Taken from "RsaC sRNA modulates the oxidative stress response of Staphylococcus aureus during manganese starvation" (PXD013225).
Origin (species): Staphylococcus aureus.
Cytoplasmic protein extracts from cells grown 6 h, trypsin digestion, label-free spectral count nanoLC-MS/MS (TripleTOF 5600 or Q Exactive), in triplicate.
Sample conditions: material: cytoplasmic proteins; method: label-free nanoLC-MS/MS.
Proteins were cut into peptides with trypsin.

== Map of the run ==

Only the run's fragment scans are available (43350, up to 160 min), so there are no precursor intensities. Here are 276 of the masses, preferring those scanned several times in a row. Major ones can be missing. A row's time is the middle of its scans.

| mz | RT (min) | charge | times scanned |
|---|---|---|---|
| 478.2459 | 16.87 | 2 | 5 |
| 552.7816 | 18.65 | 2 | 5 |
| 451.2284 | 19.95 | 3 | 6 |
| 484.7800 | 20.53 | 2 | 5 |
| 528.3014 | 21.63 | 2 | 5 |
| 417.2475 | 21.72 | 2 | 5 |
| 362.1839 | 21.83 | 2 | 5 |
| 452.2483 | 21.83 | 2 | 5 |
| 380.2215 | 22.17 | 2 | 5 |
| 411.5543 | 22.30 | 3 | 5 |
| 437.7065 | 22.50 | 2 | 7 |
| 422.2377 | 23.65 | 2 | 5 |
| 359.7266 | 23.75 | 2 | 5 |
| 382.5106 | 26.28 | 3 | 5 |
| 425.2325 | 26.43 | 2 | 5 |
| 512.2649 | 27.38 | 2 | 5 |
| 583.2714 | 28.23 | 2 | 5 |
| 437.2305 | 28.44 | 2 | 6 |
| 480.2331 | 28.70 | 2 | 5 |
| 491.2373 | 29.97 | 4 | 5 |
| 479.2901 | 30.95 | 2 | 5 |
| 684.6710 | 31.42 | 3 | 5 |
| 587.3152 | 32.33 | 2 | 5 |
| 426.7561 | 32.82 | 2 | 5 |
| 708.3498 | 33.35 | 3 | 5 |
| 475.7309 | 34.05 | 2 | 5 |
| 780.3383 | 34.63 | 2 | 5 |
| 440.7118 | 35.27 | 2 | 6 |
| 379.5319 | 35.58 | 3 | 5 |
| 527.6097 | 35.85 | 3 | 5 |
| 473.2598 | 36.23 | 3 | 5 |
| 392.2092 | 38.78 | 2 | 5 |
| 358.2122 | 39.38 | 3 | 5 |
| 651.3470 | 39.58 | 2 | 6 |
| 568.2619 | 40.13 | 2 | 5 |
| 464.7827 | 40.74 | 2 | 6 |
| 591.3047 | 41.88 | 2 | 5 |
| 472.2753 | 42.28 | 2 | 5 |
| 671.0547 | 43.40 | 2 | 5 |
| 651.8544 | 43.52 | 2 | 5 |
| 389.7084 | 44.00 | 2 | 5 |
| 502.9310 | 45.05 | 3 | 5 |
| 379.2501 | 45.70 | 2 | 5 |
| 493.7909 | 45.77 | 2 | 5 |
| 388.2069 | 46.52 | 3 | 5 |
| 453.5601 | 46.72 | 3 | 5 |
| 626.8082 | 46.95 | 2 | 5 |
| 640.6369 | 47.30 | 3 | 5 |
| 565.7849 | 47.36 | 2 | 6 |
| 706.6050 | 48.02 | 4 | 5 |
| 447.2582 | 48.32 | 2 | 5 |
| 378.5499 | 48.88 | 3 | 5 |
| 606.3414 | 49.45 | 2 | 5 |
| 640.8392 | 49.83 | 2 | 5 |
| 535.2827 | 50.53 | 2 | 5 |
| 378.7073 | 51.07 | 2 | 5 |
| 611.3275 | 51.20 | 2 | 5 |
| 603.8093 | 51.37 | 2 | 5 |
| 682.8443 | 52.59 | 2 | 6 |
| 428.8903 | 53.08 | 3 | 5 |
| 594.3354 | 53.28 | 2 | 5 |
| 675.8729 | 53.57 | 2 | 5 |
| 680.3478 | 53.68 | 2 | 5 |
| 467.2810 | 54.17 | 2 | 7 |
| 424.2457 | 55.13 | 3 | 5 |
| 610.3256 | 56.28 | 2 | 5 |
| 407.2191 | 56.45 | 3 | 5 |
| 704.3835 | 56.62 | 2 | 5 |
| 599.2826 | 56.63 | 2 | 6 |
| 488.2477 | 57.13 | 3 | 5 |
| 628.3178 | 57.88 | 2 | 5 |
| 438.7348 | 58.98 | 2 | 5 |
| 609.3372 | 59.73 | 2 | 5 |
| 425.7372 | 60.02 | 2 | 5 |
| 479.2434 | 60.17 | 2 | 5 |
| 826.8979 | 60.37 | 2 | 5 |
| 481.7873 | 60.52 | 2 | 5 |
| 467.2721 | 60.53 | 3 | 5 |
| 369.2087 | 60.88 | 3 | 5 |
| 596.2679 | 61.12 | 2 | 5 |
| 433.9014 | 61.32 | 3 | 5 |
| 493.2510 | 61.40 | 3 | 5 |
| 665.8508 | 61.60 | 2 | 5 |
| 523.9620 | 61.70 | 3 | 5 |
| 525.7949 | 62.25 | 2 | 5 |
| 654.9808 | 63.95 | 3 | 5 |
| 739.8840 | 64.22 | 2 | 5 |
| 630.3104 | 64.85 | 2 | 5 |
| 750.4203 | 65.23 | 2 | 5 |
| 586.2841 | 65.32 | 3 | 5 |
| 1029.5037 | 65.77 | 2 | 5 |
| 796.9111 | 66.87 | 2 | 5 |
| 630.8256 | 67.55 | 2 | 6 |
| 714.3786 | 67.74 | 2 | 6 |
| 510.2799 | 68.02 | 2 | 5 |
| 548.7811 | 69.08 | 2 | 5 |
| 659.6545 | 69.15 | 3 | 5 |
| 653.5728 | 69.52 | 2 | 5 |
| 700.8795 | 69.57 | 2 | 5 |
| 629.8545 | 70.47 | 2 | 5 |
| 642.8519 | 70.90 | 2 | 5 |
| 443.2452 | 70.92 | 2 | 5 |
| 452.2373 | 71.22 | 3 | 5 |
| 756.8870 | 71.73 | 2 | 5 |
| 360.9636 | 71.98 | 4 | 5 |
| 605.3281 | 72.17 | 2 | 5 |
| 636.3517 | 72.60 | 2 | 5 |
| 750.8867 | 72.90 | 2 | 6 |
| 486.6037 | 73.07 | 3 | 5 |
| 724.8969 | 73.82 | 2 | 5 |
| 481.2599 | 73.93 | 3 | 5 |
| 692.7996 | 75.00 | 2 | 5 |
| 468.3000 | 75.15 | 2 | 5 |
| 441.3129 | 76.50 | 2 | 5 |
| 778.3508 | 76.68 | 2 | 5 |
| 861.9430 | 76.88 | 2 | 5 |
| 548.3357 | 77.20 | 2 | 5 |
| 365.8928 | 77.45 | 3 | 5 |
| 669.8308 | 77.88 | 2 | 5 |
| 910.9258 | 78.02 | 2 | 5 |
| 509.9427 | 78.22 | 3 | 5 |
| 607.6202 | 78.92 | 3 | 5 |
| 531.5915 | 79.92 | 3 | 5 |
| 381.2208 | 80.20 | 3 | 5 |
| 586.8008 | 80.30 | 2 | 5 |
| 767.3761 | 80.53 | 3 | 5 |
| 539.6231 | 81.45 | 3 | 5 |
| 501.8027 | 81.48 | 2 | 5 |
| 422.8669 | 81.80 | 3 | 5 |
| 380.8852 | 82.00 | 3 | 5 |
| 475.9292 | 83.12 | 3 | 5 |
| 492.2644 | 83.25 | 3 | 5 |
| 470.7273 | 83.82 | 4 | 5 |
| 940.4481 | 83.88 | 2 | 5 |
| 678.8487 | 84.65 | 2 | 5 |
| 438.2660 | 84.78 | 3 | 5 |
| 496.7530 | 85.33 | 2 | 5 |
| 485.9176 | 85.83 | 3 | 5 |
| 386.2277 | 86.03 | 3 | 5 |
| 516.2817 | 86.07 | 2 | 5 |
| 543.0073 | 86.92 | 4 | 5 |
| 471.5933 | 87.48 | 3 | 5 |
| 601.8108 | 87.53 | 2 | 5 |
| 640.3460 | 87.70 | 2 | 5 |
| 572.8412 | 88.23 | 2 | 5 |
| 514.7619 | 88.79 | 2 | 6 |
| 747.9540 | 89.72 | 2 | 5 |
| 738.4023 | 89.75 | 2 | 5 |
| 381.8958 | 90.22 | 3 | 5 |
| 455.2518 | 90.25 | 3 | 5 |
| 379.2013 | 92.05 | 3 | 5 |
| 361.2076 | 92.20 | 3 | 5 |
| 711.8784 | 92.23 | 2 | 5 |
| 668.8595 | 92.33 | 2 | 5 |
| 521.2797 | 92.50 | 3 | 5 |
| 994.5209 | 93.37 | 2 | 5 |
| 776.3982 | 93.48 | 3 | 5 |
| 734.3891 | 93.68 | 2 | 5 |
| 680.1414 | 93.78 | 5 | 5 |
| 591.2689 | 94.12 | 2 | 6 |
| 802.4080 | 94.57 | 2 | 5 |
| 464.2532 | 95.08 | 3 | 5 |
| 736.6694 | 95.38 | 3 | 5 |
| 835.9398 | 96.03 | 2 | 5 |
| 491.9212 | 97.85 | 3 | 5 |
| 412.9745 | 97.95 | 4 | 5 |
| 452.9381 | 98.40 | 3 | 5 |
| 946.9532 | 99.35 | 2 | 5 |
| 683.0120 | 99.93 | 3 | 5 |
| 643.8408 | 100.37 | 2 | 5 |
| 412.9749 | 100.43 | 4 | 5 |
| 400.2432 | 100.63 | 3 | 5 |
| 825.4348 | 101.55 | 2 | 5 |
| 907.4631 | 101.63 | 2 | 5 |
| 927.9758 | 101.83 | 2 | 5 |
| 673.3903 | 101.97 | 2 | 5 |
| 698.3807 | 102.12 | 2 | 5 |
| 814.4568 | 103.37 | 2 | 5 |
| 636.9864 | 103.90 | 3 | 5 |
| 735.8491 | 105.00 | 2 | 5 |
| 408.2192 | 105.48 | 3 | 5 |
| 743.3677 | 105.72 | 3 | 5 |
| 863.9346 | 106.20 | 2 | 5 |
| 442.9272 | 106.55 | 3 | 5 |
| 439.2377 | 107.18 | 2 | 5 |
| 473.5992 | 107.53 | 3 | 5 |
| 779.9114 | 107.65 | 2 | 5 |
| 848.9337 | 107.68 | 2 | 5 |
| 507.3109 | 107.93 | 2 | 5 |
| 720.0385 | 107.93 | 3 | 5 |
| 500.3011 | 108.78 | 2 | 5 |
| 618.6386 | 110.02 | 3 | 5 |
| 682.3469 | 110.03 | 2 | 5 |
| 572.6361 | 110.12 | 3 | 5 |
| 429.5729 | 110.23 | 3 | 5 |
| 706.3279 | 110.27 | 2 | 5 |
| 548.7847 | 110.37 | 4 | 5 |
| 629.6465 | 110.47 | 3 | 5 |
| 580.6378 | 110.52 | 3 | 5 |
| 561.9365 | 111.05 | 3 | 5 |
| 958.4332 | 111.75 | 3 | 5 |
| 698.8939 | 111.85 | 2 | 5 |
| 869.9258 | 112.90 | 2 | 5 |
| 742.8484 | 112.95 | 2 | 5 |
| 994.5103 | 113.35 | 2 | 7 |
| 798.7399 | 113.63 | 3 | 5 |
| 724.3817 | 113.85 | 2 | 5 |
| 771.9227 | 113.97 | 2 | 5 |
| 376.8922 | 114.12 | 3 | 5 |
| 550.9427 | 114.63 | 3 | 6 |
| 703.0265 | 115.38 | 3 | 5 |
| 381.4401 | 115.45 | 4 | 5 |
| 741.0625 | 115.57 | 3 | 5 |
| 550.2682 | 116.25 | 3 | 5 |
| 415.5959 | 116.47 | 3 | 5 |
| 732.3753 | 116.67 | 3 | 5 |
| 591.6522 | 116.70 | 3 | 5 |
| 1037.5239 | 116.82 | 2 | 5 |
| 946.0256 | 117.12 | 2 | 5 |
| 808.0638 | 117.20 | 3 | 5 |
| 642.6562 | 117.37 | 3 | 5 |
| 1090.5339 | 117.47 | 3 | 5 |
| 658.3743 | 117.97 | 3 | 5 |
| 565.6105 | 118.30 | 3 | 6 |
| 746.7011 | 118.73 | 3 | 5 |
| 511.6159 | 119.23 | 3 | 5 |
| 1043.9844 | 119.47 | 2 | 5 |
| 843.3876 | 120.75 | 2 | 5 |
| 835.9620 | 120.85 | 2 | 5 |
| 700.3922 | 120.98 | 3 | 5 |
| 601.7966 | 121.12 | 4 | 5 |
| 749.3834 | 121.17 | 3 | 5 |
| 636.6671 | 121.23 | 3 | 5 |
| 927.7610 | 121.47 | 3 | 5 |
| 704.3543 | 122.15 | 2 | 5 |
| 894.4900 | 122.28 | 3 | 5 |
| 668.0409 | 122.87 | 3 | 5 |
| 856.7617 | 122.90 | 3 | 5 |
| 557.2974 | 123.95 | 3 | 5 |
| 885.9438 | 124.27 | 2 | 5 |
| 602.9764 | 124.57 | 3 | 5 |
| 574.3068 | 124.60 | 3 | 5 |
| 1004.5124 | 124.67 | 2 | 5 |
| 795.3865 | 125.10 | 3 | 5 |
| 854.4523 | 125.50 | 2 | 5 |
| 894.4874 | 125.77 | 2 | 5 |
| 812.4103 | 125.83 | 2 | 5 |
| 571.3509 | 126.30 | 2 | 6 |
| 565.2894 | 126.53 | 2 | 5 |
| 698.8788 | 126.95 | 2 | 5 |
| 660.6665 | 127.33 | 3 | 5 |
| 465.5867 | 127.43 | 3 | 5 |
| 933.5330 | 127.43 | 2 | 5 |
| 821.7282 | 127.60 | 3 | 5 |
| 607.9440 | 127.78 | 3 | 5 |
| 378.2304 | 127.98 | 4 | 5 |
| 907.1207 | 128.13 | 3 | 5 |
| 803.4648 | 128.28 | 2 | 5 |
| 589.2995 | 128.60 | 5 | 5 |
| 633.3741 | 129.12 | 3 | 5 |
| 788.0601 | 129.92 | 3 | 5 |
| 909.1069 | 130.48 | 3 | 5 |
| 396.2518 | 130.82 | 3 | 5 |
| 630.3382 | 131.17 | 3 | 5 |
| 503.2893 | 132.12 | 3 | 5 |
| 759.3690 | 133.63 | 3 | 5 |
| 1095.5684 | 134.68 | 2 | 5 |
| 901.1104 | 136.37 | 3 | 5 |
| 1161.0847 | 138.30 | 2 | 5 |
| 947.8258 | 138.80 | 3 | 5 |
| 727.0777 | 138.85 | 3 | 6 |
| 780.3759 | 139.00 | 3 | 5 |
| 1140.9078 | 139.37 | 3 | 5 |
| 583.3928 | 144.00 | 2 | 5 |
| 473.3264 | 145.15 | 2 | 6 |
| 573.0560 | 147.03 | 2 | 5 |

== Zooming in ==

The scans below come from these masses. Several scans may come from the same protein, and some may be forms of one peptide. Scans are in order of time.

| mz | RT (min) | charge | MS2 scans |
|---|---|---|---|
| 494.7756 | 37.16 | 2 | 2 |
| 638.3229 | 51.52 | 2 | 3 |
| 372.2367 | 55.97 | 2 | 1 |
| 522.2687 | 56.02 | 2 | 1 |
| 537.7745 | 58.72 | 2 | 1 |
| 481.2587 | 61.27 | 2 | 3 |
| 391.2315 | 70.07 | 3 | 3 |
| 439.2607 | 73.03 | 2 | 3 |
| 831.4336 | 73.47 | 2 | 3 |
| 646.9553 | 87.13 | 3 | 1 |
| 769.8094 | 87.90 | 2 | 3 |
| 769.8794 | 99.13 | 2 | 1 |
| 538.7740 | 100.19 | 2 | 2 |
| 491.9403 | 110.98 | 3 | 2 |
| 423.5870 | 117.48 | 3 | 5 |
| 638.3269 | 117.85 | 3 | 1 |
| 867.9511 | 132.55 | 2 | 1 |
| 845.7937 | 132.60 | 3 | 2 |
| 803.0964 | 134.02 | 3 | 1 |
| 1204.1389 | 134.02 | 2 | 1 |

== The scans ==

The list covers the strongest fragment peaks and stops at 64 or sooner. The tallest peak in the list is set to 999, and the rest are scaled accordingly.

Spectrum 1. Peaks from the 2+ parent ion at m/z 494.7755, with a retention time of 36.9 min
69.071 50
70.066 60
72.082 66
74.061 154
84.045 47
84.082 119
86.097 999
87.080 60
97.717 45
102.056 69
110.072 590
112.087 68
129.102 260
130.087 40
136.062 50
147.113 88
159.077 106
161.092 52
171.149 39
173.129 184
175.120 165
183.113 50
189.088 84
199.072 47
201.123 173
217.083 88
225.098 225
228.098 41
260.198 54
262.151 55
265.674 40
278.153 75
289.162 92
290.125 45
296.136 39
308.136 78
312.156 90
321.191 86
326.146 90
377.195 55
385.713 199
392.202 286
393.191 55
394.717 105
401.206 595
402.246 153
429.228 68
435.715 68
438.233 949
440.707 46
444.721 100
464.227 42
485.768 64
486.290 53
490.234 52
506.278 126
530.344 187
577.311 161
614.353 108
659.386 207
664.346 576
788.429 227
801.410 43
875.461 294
Interpreted peaks:
175.120: y1 +R
289.162: y2 +N
402.246: y3 +L
530.344: y4 +K
265.674: y4++
659.386: y5 +E
788.429: y6 +E
394.717: y6++
875.461: y7 +S
438.233: y7++
201.123: b2 +IS
321.191: y5-H2O++
385.713: y6-H2O++
429.228: y7-H2O++
183.113: b2-H2O
312.156: b3-H2O
173.129: a2
485.768: prec-H2O++
199.072: int SE-H2O
217.083: int SE
84.045: Imm-E-H2O
84.082: Imm-K-NH3
86.097: Imm-L/I
102.056: Imm-E
112.087: Imm-R-NH3
Rank 1: ISEEKLNR
ID confidence: very strong
Another precursor seems to contribute: TSHSAIMSR (2+), giving b2 189.088, y2 262.151, b3 326.146, y3 393.191, y4 506.278, y5 577.311, y6 664.346, y7 801.410

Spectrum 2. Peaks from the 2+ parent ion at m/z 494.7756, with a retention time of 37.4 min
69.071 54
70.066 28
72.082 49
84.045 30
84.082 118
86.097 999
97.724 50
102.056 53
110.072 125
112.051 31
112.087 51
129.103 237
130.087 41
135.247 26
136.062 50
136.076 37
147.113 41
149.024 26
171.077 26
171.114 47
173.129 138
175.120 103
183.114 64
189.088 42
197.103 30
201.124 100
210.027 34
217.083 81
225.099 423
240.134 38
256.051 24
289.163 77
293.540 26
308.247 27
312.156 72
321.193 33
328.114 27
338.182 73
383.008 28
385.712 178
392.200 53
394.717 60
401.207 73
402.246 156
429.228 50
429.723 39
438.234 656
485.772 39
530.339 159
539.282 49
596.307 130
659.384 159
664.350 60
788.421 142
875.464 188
The same precursor as scan 1. Shared peaks include scan 1's y2, y3, y4, y5, y6, y6++, y7 and y7++.
Interpreted peaks:
175.120: y1 +R
289.163: y2 +N
402.246: y3 +L
530.339: y4 +K
659.384: y5 +E
788.421: y6 +E
394.717: y6++
875.464: y7 +S
438.234: y7++
201.124: b2 +IS
321.193: y5-H2O++
385.712: y6-H2O++
429.228: y7-H2O++
429.723: y7-NH3++
183.114: b2-H2O
312.156: b3-H2O
173.129: a2
485.772: prec-H2O++
189.088: int SE-CO
217.083: int SE
84.045: Imm-E-H2O
84.082: Imm-K-NH3
86.097: Imm-L/I
102.056: Imm-E
112.087: Imm-R-NH3
Rank 1: ISEEKLNR
ID confidence: very strong

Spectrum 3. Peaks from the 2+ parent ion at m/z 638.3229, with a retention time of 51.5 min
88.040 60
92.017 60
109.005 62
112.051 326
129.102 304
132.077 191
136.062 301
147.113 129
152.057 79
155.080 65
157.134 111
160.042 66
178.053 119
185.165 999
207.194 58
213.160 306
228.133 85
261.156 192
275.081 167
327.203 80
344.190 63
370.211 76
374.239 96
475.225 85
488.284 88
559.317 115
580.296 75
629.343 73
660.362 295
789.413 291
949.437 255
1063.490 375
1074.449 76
Interpreted peaks:
147.113: y1 +K
261.156: y2 +N
374.239: y3 +L
488.284: y4 +N
559.317: y5 +A
660.362: y6 +T
789.413: y7 +E
949.437: y8 +C[Carbamidomethyl]
475.225: y8++
1063.490: y9 +N
213.160: b2 +LV
327.203: b3 +N
129.102: y1-H2O
185.165: a2
228.133: int NL
275.081: int NC[Carbamidomethyl]
Rank 1: LVNC[Carbamidomethyl]ETANLNK
ID confidence: very strong

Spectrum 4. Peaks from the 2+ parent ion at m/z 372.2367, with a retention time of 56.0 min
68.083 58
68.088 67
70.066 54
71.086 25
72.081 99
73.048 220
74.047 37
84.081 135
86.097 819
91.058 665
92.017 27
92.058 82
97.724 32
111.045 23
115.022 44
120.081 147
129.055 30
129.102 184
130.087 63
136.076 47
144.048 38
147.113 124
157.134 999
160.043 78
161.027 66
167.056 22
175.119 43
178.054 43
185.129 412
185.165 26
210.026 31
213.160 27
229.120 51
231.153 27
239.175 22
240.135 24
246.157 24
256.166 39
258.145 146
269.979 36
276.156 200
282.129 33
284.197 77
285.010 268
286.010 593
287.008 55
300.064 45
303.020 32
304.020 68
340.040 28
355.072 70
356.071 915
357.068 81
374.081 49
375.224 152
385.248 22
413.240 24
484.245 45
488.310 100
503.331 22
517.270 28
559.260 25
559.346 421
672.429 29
Interpreted peaks:
147.113: y1 +K
276.156: y2 +E
375.224: y3 +V
488.310: y4 +L
559.346: y5 +A
672.429: y6 +L
185.129: b2 +AL
256.166: b3 +A
129.102: y1-H2O
130.087: y1-NH3
258.145: y2-H2O
157.134: a2
185.165: int LV-CO
213.160: int LV
229.120: int VE
284.197: int ALV
413.240: int ALVE
72.081: Imm-V
84.081: Imm-K-NH3
86.097: Imm-L/I
Rank 1: ALALVEK
ID confidence: weak
Alternatives: AIALVEK [weak]
Leucine and isoleucine cannot be told apart here.

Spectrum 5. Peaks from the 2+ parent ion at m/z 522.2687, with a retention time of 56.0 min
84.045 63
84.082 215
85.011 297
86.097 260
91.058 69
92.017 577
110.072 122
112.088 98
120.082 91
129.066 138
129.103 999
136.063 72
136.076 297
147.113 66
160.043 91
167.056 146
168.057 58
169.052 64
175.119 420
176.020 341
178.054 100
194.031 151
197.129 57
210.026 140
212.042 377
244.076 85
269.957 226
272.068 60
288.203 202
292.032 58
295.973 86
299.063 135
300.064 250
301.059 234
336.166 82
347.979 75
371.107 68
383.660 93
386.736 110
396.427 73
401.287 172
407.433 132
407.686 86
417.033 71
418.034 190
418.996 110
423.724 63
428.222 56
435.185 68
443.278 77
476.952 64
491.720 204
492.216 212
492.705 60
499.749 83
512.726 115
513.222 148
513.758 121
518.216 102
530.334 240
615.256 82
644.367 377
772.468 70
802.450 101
Interpreted peaks:
175.119: y1 +R
288.203: y2 +L
401.287: y3 +L
530.334: y4 +E
644.367: y5 +N
772.468: y6 +K
386.736: y6++
272.068: b2 +[Gln->pyro-Glu]-QC[Carbamidomethyl]
84.045: a1
244.076: a2
513.758: prec-NH3++
84.082: Imm-K-NH3
86.097: Imm-L/I
112.088: Imm-R-NH3
Rank 1: [Gln->pyro-Glu]-QC[Carbamidomethyl]KNELLR
ID confidence: very strong

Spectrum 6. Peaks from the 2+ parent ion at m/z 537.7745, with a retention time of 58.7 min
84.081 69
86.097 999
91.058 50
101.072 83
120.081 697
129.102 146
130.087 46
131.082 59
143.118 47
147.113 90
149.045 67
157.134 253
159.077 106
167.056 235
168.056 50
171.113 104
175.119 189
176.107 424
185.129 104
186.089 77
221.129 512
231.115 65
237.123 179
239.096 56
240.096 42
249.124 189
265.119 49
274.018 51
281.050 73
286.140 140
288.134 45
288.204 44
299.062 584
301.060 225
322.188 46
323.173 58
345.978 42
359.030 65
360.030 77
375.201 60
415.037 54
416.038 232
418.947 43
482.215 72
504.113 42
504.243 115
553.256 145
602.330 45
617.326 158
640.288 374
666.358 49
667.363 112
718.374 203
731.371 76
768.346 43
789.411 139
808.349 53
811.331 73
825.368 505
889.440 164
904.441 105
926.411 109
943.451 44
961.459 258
Interpreted peaks:
175.119: y1 +R
375.201: y3 +AE
504.243: y4 +E
617.326: y5 +L
718.374: y6 +T
789.411: y7 +A
904.441: y8 +D
961.459: y9 +G
171.113: b2 +IG
286.140: b3 +D
943.451: y9-H2O
143.118: a2
86.097: Imm-L/I
Rank 1: IGDATLEAER
ID confidence: very strong
Another precursor seems to contribute: FTGQSAC[Carbamidomethyl]FR (2+), giving b2 249.124, y2 322.188, y3 482.215, y4 553.256, y5 640.288, y6 768.346, y7 825.368, y8 926.411

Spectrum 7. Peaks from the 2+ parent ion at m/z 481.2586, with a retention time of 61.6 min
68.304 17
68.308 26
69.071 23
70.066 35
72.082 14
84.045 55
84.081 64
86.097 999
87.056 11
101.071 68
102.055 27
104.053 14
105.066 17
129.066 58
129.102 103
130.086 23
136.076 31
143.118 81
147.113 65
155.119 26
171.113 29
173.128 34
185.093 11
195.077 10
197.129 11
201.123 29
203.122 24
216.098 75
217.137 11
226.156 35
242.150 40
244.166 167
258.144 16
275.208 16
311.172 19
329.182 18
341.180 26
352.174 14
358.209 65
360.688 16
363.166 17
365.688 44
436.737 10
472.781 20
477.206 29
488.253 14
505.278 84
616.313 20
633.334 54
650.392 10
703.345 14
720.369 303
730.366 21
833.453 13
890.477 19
Interpreted peaks:
147.113: y1 +K
244.166: y2 +P
358.209: y3 +N
505.278: y4 +F
633.334: y5 +Q
720.369: y6 +S
360.688: y6++
833.453: y7 +I
890.477: y8 +G
129.066: b2 +AG
242.150: b3 +I
329.182: b4 +S
129.102: y1-H2O
130.086: y1-NH3
226.156: y2-H2O
341.180: y3-NH3
488.253: y4-NH3
616.313: y5-NH3
703.345: y6-NH3
352.174: y6-NH3++
436.737: y8-H2O++
311.172: b4-H2O
101.071: a2
143.118: int GI-CO
171.113: int GI
173.128: int IS-CO
201.123: int IS
216.098: int SQ
258.144: int GIS
363.166: int SQF
477.206: int SQFN
70.066: Imm-P
84.045: Imm-Q-NH3
84.081: Imm-K-NH3
86.097: Imm-L/I
87.056: Imm-N
Rank 1: AGISQFNPK
ID confidence: very strong

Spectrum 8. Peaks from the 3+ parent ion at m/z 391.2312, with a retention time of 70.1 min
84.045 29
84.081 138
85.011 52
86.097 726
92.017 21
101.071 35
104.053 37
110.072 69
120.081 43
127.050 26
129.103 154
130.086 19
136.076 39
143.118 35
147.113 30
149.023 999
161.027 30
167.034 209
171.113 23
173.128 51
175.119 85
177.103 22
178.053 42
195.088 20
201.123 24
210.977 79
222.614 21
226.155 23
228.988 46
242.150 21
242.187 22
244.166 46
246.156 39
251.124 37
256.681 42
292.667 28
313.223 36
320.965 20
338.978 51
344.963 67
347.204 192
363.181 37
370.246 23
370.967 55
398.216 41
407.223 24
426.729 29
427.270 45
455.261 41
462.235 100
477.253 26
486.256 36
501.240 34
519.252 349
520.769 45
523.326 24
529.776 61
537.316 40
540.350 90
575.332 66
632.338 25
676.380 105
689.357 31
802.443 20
Interpreted peaks:
175.119: y1 +R
246.156: y2 +A
347.204: y3 +T
462.235: y4 +D
519.252: y5 +G
632.338: y6 +L
689.357: y7 +G
802.443: y8 +L
242.187: b2 +LK
370.246: b3 +Q
540.350: b5 +LG
222.614: y4-H2O++
501.240: y5-H2O
251.124: y5-H2O++
523.326: b5-NH3
455.261: b9-NH3++
427.270: int KQLG
84.045: Imm-Q-NH3
84.081: Imm-K-NH3
86.097: Imm-L/I
101.071: Imm-Q
Rank 1: LKQLGLGDTAR
ID confidence: very strong

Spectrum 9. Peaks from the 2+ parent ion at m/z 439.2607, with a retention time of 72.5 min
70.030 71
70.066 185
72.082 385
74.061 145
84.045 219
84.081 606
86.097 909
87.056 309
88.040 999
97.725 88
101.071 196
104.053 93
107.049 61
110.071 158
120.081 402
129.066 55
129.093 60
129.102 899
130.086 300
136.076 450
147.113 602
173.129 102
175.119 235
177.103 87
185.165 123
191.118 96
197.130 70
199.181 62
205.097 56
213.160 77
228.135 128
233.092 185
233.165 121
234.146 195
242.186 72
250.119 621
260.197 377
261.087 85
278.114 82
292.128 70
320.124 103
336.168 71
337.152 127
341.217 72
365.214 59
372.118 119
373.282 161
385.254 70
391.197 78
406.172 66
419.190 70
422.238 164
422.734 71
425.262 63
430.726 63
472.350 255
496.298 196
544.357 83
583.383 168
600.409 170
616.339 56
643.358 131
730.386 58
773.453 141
Interpreted peaks:
147.113: y1 +K
260.197: y2 +L
373.282: y3 +I
472.350: y4 +V
600.409: y5 +Q
278.114: b2 +NY
406.172: b3 +Q
129.102: y1-H2O
130.086: y1-NH3
242.186: y2-H2O
583.383: y5-NH3
261.087: b2-NH3
87.056: a1
250.119: a2
341.217: int QVI
391.197: int YQV
72.082: Imm-V
84.045: Imm-Q-NH3
84.081: Imm-K-NH3
86.097: Imm-L/I
101.071: Imm-Q
136.076: Imm-Y
Rank 1: NYQVILK
ID confidence: strong
Alternatives: NYQVLLK [very weak]
Leucine and isoleucine cannot be told apart here.

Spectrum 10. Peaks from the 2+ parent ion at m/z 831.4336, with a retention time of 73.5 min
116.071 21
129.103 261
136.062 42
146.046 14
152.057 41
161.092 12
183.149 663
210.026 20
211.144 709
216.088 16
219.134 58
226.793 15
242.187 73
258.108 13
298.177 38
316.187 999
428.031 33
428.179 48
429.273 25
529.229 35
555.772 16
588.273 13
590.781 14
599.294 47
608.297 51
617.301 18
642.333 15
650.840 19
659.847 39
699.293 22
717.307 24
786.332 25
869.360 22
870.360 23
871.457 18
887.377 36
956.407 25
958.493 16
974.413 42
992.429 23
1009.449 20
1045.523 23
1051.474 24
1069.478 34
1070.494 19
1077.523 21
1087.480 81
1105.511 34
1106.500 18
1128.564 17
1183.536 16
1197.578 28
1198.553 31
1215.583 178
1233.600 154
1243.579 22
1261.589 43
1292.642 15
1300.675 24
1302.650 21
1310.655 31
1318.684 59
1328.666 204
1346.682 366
Interpreted peaks:
219.134: y2 +IS
316.187: y3 +P
429.273: y4 +I
242.187: b2 +IK
871.457: b8
958.493: b9 +S
1045.523: b10 +S
1233.600: b12 +TS
617.301: b12++
1346.682: b13 +I
298.177: y3-H2O
1128.564: b11-H2O
1215.583: b12-H2O
608.297: b12-H2O++
1328.666: b13-H2O
1318.684: a13
183.149: int IP-CO
211.144: int IP
428.179: int PSNE
529.229: int PSNET
Rank 1: IKPSNETTSSTSIPIS
ID confidence: strong

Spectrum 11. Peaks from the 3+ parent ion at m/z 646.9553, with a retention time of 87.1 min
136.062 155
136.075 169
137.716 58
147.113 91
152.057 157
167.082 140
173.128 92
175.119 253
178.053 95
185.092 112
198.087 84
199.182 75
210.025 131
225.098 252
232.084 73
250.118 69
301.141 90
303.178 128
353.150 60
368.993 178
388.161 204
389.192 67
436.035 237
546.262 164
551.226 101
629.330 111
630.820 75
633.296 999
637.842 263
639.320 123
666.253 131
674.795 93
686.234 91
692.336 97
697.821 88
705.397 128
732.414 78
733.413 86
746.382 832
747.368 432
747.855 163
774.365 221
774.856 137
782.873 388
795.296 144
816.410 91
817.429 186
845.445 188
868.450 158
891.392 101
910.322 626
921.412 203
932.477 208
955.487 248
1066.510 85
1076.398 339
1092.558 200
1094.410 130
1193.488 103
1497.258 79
Interpreted peaks:
175.119: y1 +R
303.178: y2 +Q
546.262: y4 +NE
633.296: y5 +S
746.382: y6 +I
845.445: y7 +V
932.477: y8 +S
225.098: b2 +SH
388.161: b3 +Y
551.226: b4 +Y
666.253: b5 +D
795.296: b6 +E
910.322: b7 +D
1094.410: b9 +PS
1193.488: b10 +V
1076.398: b9-H2O
167.082: int PS-H2O
185.092: int PS
136.075: Imm-Y
Rank 1: SHYYDEDPSVISNEQR
ID confidence: very strong

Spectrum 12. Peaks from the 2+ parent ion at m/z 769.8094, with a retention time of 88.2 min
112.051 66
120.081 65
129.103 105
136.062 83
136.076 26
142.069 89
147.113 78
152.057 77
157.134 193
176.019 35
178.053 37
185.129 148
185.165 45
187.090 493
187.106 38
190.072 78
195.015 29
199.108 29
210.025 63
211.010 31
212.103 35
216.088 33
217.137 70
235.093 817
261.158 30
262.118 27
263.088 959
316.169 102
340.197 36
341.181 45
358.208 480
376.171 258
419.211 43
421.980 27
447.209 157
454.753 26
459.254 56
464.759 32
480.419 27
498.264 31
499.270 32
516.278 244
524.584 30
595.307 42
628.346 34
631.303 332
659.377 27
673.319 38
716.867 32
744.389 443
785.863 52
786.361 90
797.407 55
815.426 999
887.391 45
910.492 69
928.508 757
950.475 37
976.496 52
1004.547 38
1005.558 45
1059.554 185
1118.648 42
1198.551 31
Interpreted peaks: -
Rank 1: none found

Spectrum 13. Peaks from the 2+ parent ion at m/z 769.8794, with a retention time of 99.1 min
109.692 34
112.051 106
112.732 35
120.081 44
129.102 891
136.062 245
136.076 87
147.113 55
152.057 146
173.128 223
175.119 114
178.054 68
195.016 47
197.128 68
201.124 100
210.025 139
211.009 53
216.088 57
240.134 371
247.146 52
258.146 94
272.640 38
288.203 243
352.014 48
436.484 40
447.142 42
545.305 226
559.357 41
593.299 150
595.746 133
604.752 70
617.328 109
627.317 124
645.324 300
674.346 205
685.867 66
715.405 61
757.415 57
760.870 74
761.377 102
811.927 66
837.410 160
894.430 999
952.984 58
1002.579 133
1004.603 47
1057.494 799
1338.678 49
Interpreted peaks:
175.119: y1 +R
288.203: y2 +L
545.305: y5 +GAE
674.346: y6 +E
837.410: y7 +Y
894.430: y8 +G
1057.494: y9 +Y
593.299: y10++ +K
645.324: b5
627.317: b5-H2O
197.128: a2
617.328: a5
760.870: prec-H2O++
240.134: int EK-H2O
258.146: int EK
136.076: Imm-Y
761.377: prec-H2O++ 13C
Rank 1: [Gln->pyro-Glu]-QIEKYGYEGAELR
ID confidence: very strong

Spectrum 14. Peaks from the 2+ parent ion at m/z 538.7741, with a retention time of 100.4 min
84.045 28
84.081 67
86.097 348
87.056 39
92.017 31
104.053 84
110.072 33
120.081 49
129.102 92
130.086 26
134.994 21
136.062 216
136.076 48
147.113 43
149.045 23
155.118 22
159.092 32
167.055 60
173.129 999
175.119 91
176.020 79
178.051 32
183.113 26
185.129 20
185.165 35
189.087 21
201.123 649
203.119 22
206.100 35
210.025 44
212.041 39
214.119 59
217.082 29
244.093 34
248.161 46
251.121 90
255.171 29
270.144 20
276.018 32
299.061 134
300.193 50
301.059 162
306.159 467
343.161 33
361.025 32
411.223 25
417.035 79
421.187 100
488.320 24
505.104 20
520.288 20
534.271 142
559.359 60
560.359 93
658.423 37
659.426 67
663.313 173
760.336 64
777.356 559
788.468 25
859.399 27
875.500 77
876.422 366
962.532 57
Interpreted peaks:
175.119: y1 +R
306.159: y2 +M
421.187: y3 +D
534.271: y4 +L
663.313: y5 +E
777.356: y6 +N
876.422: y7 +V
201.123: b2 +SL
300.193: b3 +V
760.336: y6-NH3
859.399: y7-NH3
183.113: b2-H2O
173.129: a2
214.119: int VN
244.093: int NE
343.161: int VNE
84.045: Imm-E-H2O
86.097: Imm-L/I
87.056: Imm-N
104.053: Imm-M
Rank 1: SLVNELDMR
ID confidence: very strong

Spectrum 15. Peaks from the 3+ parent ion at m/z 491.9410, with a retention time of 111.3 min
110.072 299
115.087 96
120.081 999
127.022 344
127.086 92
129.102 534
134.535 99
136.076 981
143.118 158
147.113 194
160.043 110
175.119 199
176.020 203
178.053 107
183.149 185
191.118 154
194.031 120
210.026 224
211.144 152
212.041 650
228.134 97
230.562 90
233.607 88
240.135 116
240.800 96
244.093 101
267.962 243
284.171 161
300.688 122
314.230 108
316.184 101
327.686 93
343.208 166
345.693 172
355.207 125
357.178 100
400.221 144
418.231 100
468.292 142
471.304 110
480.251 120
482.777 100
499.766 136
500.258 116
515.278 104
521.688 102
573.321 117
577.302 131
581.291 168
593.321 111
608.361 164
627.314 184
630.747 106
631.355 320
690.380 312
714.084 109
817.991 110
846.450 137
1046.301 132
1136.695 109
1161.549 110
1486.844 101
Interpreted peaks:
147.113: y1 +K
284.171: y2 +H
355.207: y3 +A
468.292: y4 +L
631.355: y5 +Y
316.184: y5++
846.450: y7 +SQ
418.231: b4
515.278: b5 +P
129.102: y1-H2O
400.221: b4-H2O
110.072: Imm-H
136.076: Imm-Y
Rank 1: TSKTPLSQYLAHK
ID confidence: very strong

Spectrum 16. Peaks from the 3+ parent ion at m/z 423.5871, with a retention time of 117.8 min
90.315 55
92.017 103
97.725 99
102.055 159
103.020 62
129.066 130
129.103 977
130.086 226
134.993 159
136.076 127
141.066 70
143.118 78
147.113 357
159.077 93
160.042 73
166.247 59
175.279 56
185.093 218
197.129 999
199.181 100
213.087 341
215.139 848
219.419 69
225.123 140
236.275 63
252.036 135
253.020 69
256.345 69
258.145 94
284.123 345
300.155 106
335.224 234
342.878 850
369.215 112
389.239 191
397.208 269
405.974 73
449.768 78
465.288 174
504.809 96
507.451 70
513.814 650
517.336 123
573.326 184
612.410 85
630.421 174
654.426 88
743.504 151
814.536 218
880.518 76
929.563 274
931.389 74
Interpreted peaks:
147.113: y1 +K
389.239: y3 +LE
517.336: y4 +K
630.421: y5 +I
743.504: y6 +L
814.536: y7 +A
929.563: y8 +D
465.288: y8++
513.814: y9++ +P
342.878: y9+++
880.518: b8
129.103: y1-H2O
130.086: y1-NH3
258.145: y2-H2O
612.410: y5-H2O
504.809: y9-H2O++
225.123: b2-H2O
102.055: a1
215.139: a2
284.123: int PDA
300.155: int DAL
397.208: int LPDA
Rank 1: ELPDALIKLEK
ID confidence: very strong

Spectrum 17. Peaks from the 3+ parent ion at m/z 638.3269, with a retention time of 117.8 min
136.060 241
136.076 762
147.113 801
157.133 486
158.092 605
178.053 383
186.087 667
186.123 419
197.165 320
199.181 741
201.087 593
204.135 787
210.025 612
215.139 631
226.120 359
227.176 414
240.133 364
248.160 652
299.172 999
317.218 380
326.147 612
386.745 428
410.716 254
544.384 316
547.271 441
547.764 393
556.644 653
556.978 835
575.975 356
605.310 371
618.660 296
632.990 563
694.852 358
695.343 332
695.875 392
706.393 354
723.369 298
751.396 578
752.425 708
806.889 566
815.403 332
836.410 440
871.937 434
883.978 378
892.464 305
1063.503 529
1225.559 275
Interpreted peaks: -
Rank 1: unassigned

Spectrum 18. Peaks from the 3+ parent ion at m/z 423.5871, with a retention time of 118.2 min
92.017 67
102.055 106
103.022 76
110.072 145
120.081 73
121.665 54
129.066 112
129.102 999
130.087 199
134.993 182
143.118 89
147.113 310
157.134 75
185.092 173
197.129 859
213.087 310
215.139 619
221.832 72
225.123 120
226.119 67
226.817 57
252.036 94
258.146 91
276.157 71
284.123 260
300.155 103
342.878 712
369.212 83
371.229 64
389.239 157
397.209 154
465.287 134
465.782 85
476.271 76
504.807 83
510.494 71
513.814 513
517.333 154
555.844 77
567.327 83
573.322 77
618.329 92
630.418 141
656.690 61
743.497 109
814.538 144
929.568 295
Same precursor as scan 16 and at about the same time. Recurring here: that scan's y4, y5, y6, y7, y8, y8++, y9++ and y9+++.
Interpreted peaks:
147.113: y1 +K
276.157: y2 +E
389.239: y3 +L
517.333: y4 +K
630.418: y5 +I
743.497: y6 +L
814.538: y7 +A
929.568: y8 +D
465.287: y8++
513.814: y9++ +P
342.878: y9+++
129.102: y1-H2O
130.087: y1-NH3
258.146: y2-H2O
371.229: y3-H2O
504.807: y9-H2O++
225.123: b2-H2O
102.055: a1
215.139: a2
284.123: int PDA
300.155: int DAL
397.209: int LPDA
Rank 1: ELPDALIKLEK
ID confidence: very strong

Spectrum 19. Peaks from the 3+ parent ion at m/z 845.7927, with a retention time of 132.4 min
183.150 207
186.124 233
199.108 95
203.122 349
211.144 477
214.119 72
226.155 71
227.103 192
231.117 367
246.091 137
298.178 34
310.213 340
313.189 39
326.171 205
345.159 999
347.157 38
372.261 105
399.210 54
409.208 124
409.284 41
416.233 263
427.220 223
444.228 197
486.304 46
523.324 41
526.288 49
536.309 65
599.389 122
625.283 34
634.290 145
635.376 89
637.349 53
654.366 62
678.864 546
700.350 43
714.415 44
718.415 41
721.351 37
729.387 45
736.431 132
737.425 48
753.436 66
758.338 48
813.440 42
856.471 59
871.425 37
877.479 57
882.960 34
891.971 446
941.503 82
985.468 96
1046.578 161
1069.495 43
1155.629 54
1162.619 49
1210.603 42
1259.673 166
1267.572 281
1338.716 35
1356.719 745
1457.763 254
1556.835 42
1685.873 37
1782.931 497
Interpreted peaks:
372.261: y3 +PKK
486.304: y4 +N
599.389: y5 +I
714.415: y6 +D
877.479: y7 +Y
1162.619: y10 +DGL
1259.673: y11 +P
1356.719: y12 +P
678.864: y12++
1457.763: y13 +T
729.387: y13++
1556.835: y14 +V
1685.873: y15 +E
1782.931: y16 +P
891.971: y16++
941.503: y17++ +V
1046.578: y19++ +PI
231.117: b2 +VM
345.159: b3 +N
444.228: b4 +V
654.366: b6 +PI
753.436: b7 +V
1338.716: y12-H2O
882.960: y16-H2O++
203.122: a2
416.233: a4
183.150: int PI-CO
186.124: int NV-CO
199.108: int TP
211.144: int PI
214.119: int NV
226.155: int PK
227.103: int PE
246.091: int MN
298.178: int VTP
310.213: int VPI
326.171: int VPE
409.284: int VPIV
427.220: int PEVT
536.309: int PIVPE
635.376: int PIVPEV
Rank 1: VMNVPIVPEVTPPDGLYDINPKK
ID confidence: very strong

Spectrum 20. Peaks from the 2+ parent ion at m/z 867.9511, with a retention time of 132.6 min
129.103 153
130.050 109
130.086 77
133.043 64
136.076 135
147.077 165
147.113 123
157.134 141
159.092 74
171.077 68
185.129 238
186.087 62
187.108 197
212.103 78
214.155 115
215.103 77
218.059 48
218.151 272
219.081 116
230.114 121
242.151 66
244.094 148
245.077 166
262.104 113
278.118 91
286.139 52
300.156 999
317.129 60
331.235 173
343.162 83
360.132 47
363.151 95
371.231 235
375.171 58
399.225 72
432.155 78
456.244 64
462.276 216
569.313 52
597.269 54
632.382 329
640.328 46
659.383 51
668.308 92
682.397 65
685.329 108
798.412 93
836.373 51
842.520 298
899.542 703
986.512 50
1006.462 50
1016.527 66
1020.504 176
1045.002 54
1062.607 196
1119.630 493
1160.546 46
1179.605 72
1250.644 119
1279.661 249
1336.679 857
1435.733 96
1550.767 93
Interpreted peaks:
147.113: y1 +K
218.151: y2 +A
331.235: y3 +I
462.276: y4 +M
632.382: y6 +GL
842.520: y8 +PI
899.542: y9 +G
1062.607: y10 +Y
1119.630: y11 +G
1279.661: y12 +C[Carbamidomethyl]
640.328: y12++
1336.679: y13 +G
1435.733: y14 +V
1550.767: y15 +D
185.129: b2 +IA
300.156: b3 +D
399.225: b4 +V
456.244: b5 +G
1160.546: b12
129.103: y1-H2O
130.086: y1-NH3
157.134: a2
371.231: a4
187.108: int DV-CO
215.103: int DV
218.059: int GC[Carbamidomethyl]
286.139: int ADV
317.129: int VGC[Carbamidomethyl]
343.162: int ADVG
375.171: int GYGP
432.155: int DVGC[Carbamidomethyl]
133.043: Imm-C(cam)
136.076: Imm-Y
Rank 1: IADVGC[Carbamidomethyl]GYGPIGLMIAK
ID confidence: very strong

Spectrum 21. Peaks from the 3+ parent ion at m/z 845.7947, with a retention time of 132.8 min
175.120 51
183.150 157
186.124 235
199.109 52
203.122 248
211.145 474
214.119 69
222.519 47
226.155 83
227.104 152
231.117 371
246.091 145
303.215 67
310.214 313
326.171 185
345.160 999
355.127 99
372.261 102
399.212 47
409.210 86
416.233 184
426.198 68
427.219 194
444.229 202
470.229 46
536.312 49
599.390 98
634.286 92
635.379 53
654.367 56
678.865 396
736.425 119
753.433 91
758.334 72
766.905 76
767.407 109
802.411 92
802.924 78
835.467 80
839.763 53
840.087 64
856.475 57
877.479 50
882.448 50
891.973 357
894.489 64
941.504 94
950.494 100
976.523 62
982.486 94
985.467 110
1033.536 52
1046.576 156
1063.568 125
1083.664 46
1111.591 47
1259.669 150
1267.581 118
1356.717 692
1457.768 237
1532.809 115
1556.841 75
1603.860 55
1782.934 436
The same precursor as scan 19 and at about the same time. Recurring here: scan 19's y12, y12++, y13, y14, y16, y16++, y17++ and y19++.
Interpreted peaks:
372.261: y3 +PKK
599.390: y5 +IN
877.479: y7 +YD
1259.669: y11
1356.717: y12 +P
678.865: y12++
1457.768: y13 +T
1556.841: y14 +V
1782.934: y16 +PE
891.973: y16++
941.504: y17++ +V
1046.576: y19++ +PI
231.117: b2 +VM
345.160: b3 +N
444.229: b4 +V
654.367: b6 +PI
753.433: b7 +V
203.122: a2
416.233: a4
183.150: int PI-CO
186.124: int NV-CO
199.109: int TP
211.145: int PI
214.119: int NV
226.155: int PK
227.104: int PE
246.091: int MN
310.214: int VPI
326.171: int VPE
427.219: int PEVT
536.312: int PIVPE
635.379: int PIVPEV
Rank 1: VMNVPIVPEVTPPDGLYDINPKK
ID confidence: strong

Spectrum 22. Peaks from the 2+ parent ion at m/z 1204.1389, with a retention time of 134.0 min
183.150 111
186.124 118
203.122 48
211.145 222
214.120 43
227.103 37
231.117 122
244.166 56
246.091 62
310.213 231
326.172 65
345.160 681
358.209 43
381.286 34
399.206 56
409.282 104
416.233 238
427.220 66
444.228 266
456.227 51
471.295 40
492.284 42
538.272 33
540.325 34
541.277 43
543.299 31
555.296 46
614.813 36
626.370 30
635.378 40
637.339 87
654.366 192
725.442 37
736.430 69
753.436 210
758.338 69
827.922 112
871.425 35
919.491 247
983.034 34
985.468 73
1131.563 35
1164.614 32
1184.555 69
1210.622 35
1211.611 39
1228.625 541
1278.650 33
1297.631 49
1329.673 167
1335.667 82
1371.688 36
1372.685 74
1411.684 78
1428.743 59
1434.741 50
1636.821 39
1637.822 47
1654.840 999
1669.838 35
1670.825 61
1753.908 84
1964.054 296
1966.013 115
Compared with scan 19, this peptide measures about 128.09 Da lighter. Shared peaks include that scan's b2, b3, b4, b6 and b7. Moved by the same mass: that scan's y3 to 244.166 (y2 here), y4 to 358.209 (y3 here), y5 to 471.295 (y4 here), y11 to 1131.563 (y10 here), y12 to 1228.625 (y11 here).
Interpreted peaks:
244.166: y2 +PK
358.209: y3 +N
471.295: y4 +I
919.491: y8
1131.563: y10 +PD
1228.625: y11 +P
614.813: y11++
1329.673: y12 +T
1428.743: y13 +V
1654.840: y15 +PE
827.922: y15++
1753.908: y16 +V
1964.054: y18 +PI
231.117: b2 +VM
345.160: b3 +N
444.228: b4 +V
541.277: b5 +P
654.366: b6 +I
753.436: b7 +V
1210.622: y11-H2O
1636.821: y15-H2O
1637.822: y15-NH3
637.339: b6-NH3
203.122: a2
416.233: a4
626.370: a6
725.442: a7
183.150: int PI-CO
186.124: int NV-CO
211.145: int PI
214.120: int NV
227.103: int PE
246.091: int MN
310.213: int VPI
326.172: int VPE
409.282: int VPIV
427.220: int PEVT
635.378: int PIVPEV
Rank 1: VMNVPIVPEVTPPDGLYDINPK
ID confidence: very strong

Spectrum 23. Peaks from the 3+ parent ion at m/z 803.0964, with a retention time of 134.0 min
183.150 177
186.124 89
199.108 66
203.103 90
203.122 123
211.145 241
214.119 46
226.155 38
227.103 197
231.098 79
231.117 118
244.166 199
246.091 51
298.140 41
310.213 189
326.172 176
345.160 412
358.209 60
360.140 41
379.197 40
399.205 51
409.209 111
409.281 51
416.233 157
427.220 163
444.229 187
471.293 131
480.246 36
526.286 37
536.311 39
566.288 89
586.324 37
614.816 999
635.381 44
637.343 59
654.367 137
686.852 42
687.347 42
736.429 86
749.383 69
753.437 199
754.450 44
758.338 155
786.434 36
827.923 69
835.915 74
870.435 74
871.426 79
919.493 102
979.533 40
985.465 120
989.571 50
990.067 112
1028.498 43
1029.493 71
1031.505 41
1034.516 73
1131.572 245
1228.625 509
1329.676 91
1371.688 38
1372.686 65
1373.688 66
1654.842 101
Same neutral mass as scan 22, in a different charge state and at about the same time. Shared peaks include that scan's y4, y8, y10, y11, y11++, y12, y15 and y15++.
Interpreted peaks:
244.166: y2 +PK
358.209: y3 +N
471.293: y4 +I
586.324: y5 +D
749.383: y6 +Y
919.493: y8 +GL
1034.516: y9 +D
1131.572: y10 +P
566.288: y10++
1228.625: y11 +P
614.816: y11++
1329.676: y12 +T
1654.842: y15 +PEV
827.923: y15++
231.117: b2 +VM
345.160: b3 +N
444.229: b4 +V
654.367: b6 +PI
753.437: b7 +V
979.533: b9 +PE
226.155: y2-H2O
637.343: b6-NH3
203.122: a2
416.233: a4
183.150: int PI-CO
186.124: int NV-CO
199.108: int TP
211.145: int PI
214.119: int NV
227.103: int PE
246.091: int MN
310.213: int VPI
326.172: int VPE
409.281: int VPIV
427.220: int PEVT
480.246: int PPDGL
536.311: int PIVPE
635.381: int PIVPEV
Rank 1: VMNVPIVPEVTPPDGLYDINPK
ID confidence: strong

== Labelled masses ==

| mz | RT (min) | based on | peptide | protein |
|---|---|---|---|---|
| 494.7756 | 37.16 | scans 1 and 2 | ISEEKLNR | Putative pyruvate, phosphate dikinase regulatory protein (O05337) (or a close relative) |
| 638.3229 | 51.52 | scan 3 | LVNC[Carbamidomethyl]ETANLNK | whiA |
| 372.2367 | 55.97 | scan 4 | ALALVEK (I or L uncertain) | Class I SAM-dependent methyltransferase (A0A6G4IWH3) |
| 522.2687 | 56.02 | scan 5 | [Gln->pyro-Glu]-QC[Carbamidomethyl]KNELLR | Putative pyruvate, phosphate dikinase regulatory protein (O05337) (or a close relative) |
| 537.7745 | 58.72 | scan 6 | IGDATLEAER | dagK |
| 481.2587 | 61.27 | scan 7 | AGISQFNPK | Putative pyruvate, phosphate dikinase regulatory protein (O05337) (or a close relative) |
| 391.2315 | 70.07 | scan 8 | LKQLGLGDTAR | Putative pyruvate, phosphate dikinase regulatory protein (O05337) (or a close relative) |
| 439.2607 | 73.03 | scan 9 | NYQVILK | pmtC |
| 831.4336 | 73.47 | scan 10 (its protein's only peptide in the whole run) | IKPSNETTSSTSIPIS | Crystallin (A0A0D1IXM8) (rests on one peptide) |
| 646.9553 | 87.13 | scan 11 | SHYYDEDPSVISNEQR | Class I SAM-dependent methyltransferase (A0A6G4IWH3) |
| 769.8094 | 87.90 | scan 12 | unlabelled | - |
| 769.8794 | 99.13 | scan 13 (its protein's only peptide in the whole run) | [Gln->pyro-Glu]-QIEKYGYEGAELR | Permease (Q84AN8) (rests on one peptide) |
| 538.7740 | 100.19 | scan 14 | SLVNELDMR | pmtC |
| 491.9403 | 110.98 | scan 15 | TSKTPLSQYLAHK | Putative pyruvate, phosphate dikinase regulatory protein (O05337) (or a close relative) |
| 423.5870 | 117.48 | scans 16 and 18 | ELPDALIKLEK | dagK |
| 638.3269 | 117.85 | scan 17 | unlabelled | - |
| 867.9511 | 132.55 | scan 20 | IADVGC[Carbamidomethyl]GYGPIGLMIAK | Class I SAM-dependent methyltransferase (A0A6G4IWH3) |
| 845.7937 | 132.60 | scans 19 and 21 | VMNVPIVPEVTPPDGLYDINPKK | a variant or close relative of Putative pyruvate, phosphate dikinase regulatory protein (O05337) |
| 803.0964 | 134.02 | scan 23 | VMNVPIVPEVTPPDGLYDINPK | a variant or close relative of Putative pyruvate, phosphate dikinase regulatory protein (O05337) |
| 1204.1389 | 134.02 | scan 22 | VMNVPIVPEVTPPDGLYDINPK | a variant or close relative of Putative pyruvate, phosphate dikinase regulatory protein (O05337) |

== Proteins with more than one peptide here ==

- Scans 1, 2, 5, 7, 8, 15, 19, 21, 22 and 23: 7 peptides of Putative pyruvate, phosphate dikinase regulatory protein (O05337) or of its close relatives.
- Scans 4, 11 and 20: 3 peptides of Class I SAM-dependent methyltransferase (G0X02_09770, A0A6G4IWH3). These scans cover residues 2-17, 64-80 and 96-102 of its 202 residues.
- Scans 6, 16 and 18: 2 peptides of Diacylglycerol kinase (dagK, Q99SY8). These scans cover residues 21-31 and 44-53 of its 315 residues.
- Scans 9 and 14: 2 peptides of Phenol-soluble modulin export ABC transporter ATP-binding protein PmtC (pmtC, A0A6G4QRE8). These scans cover residues 164-172 and 252-258 of its 290 residues.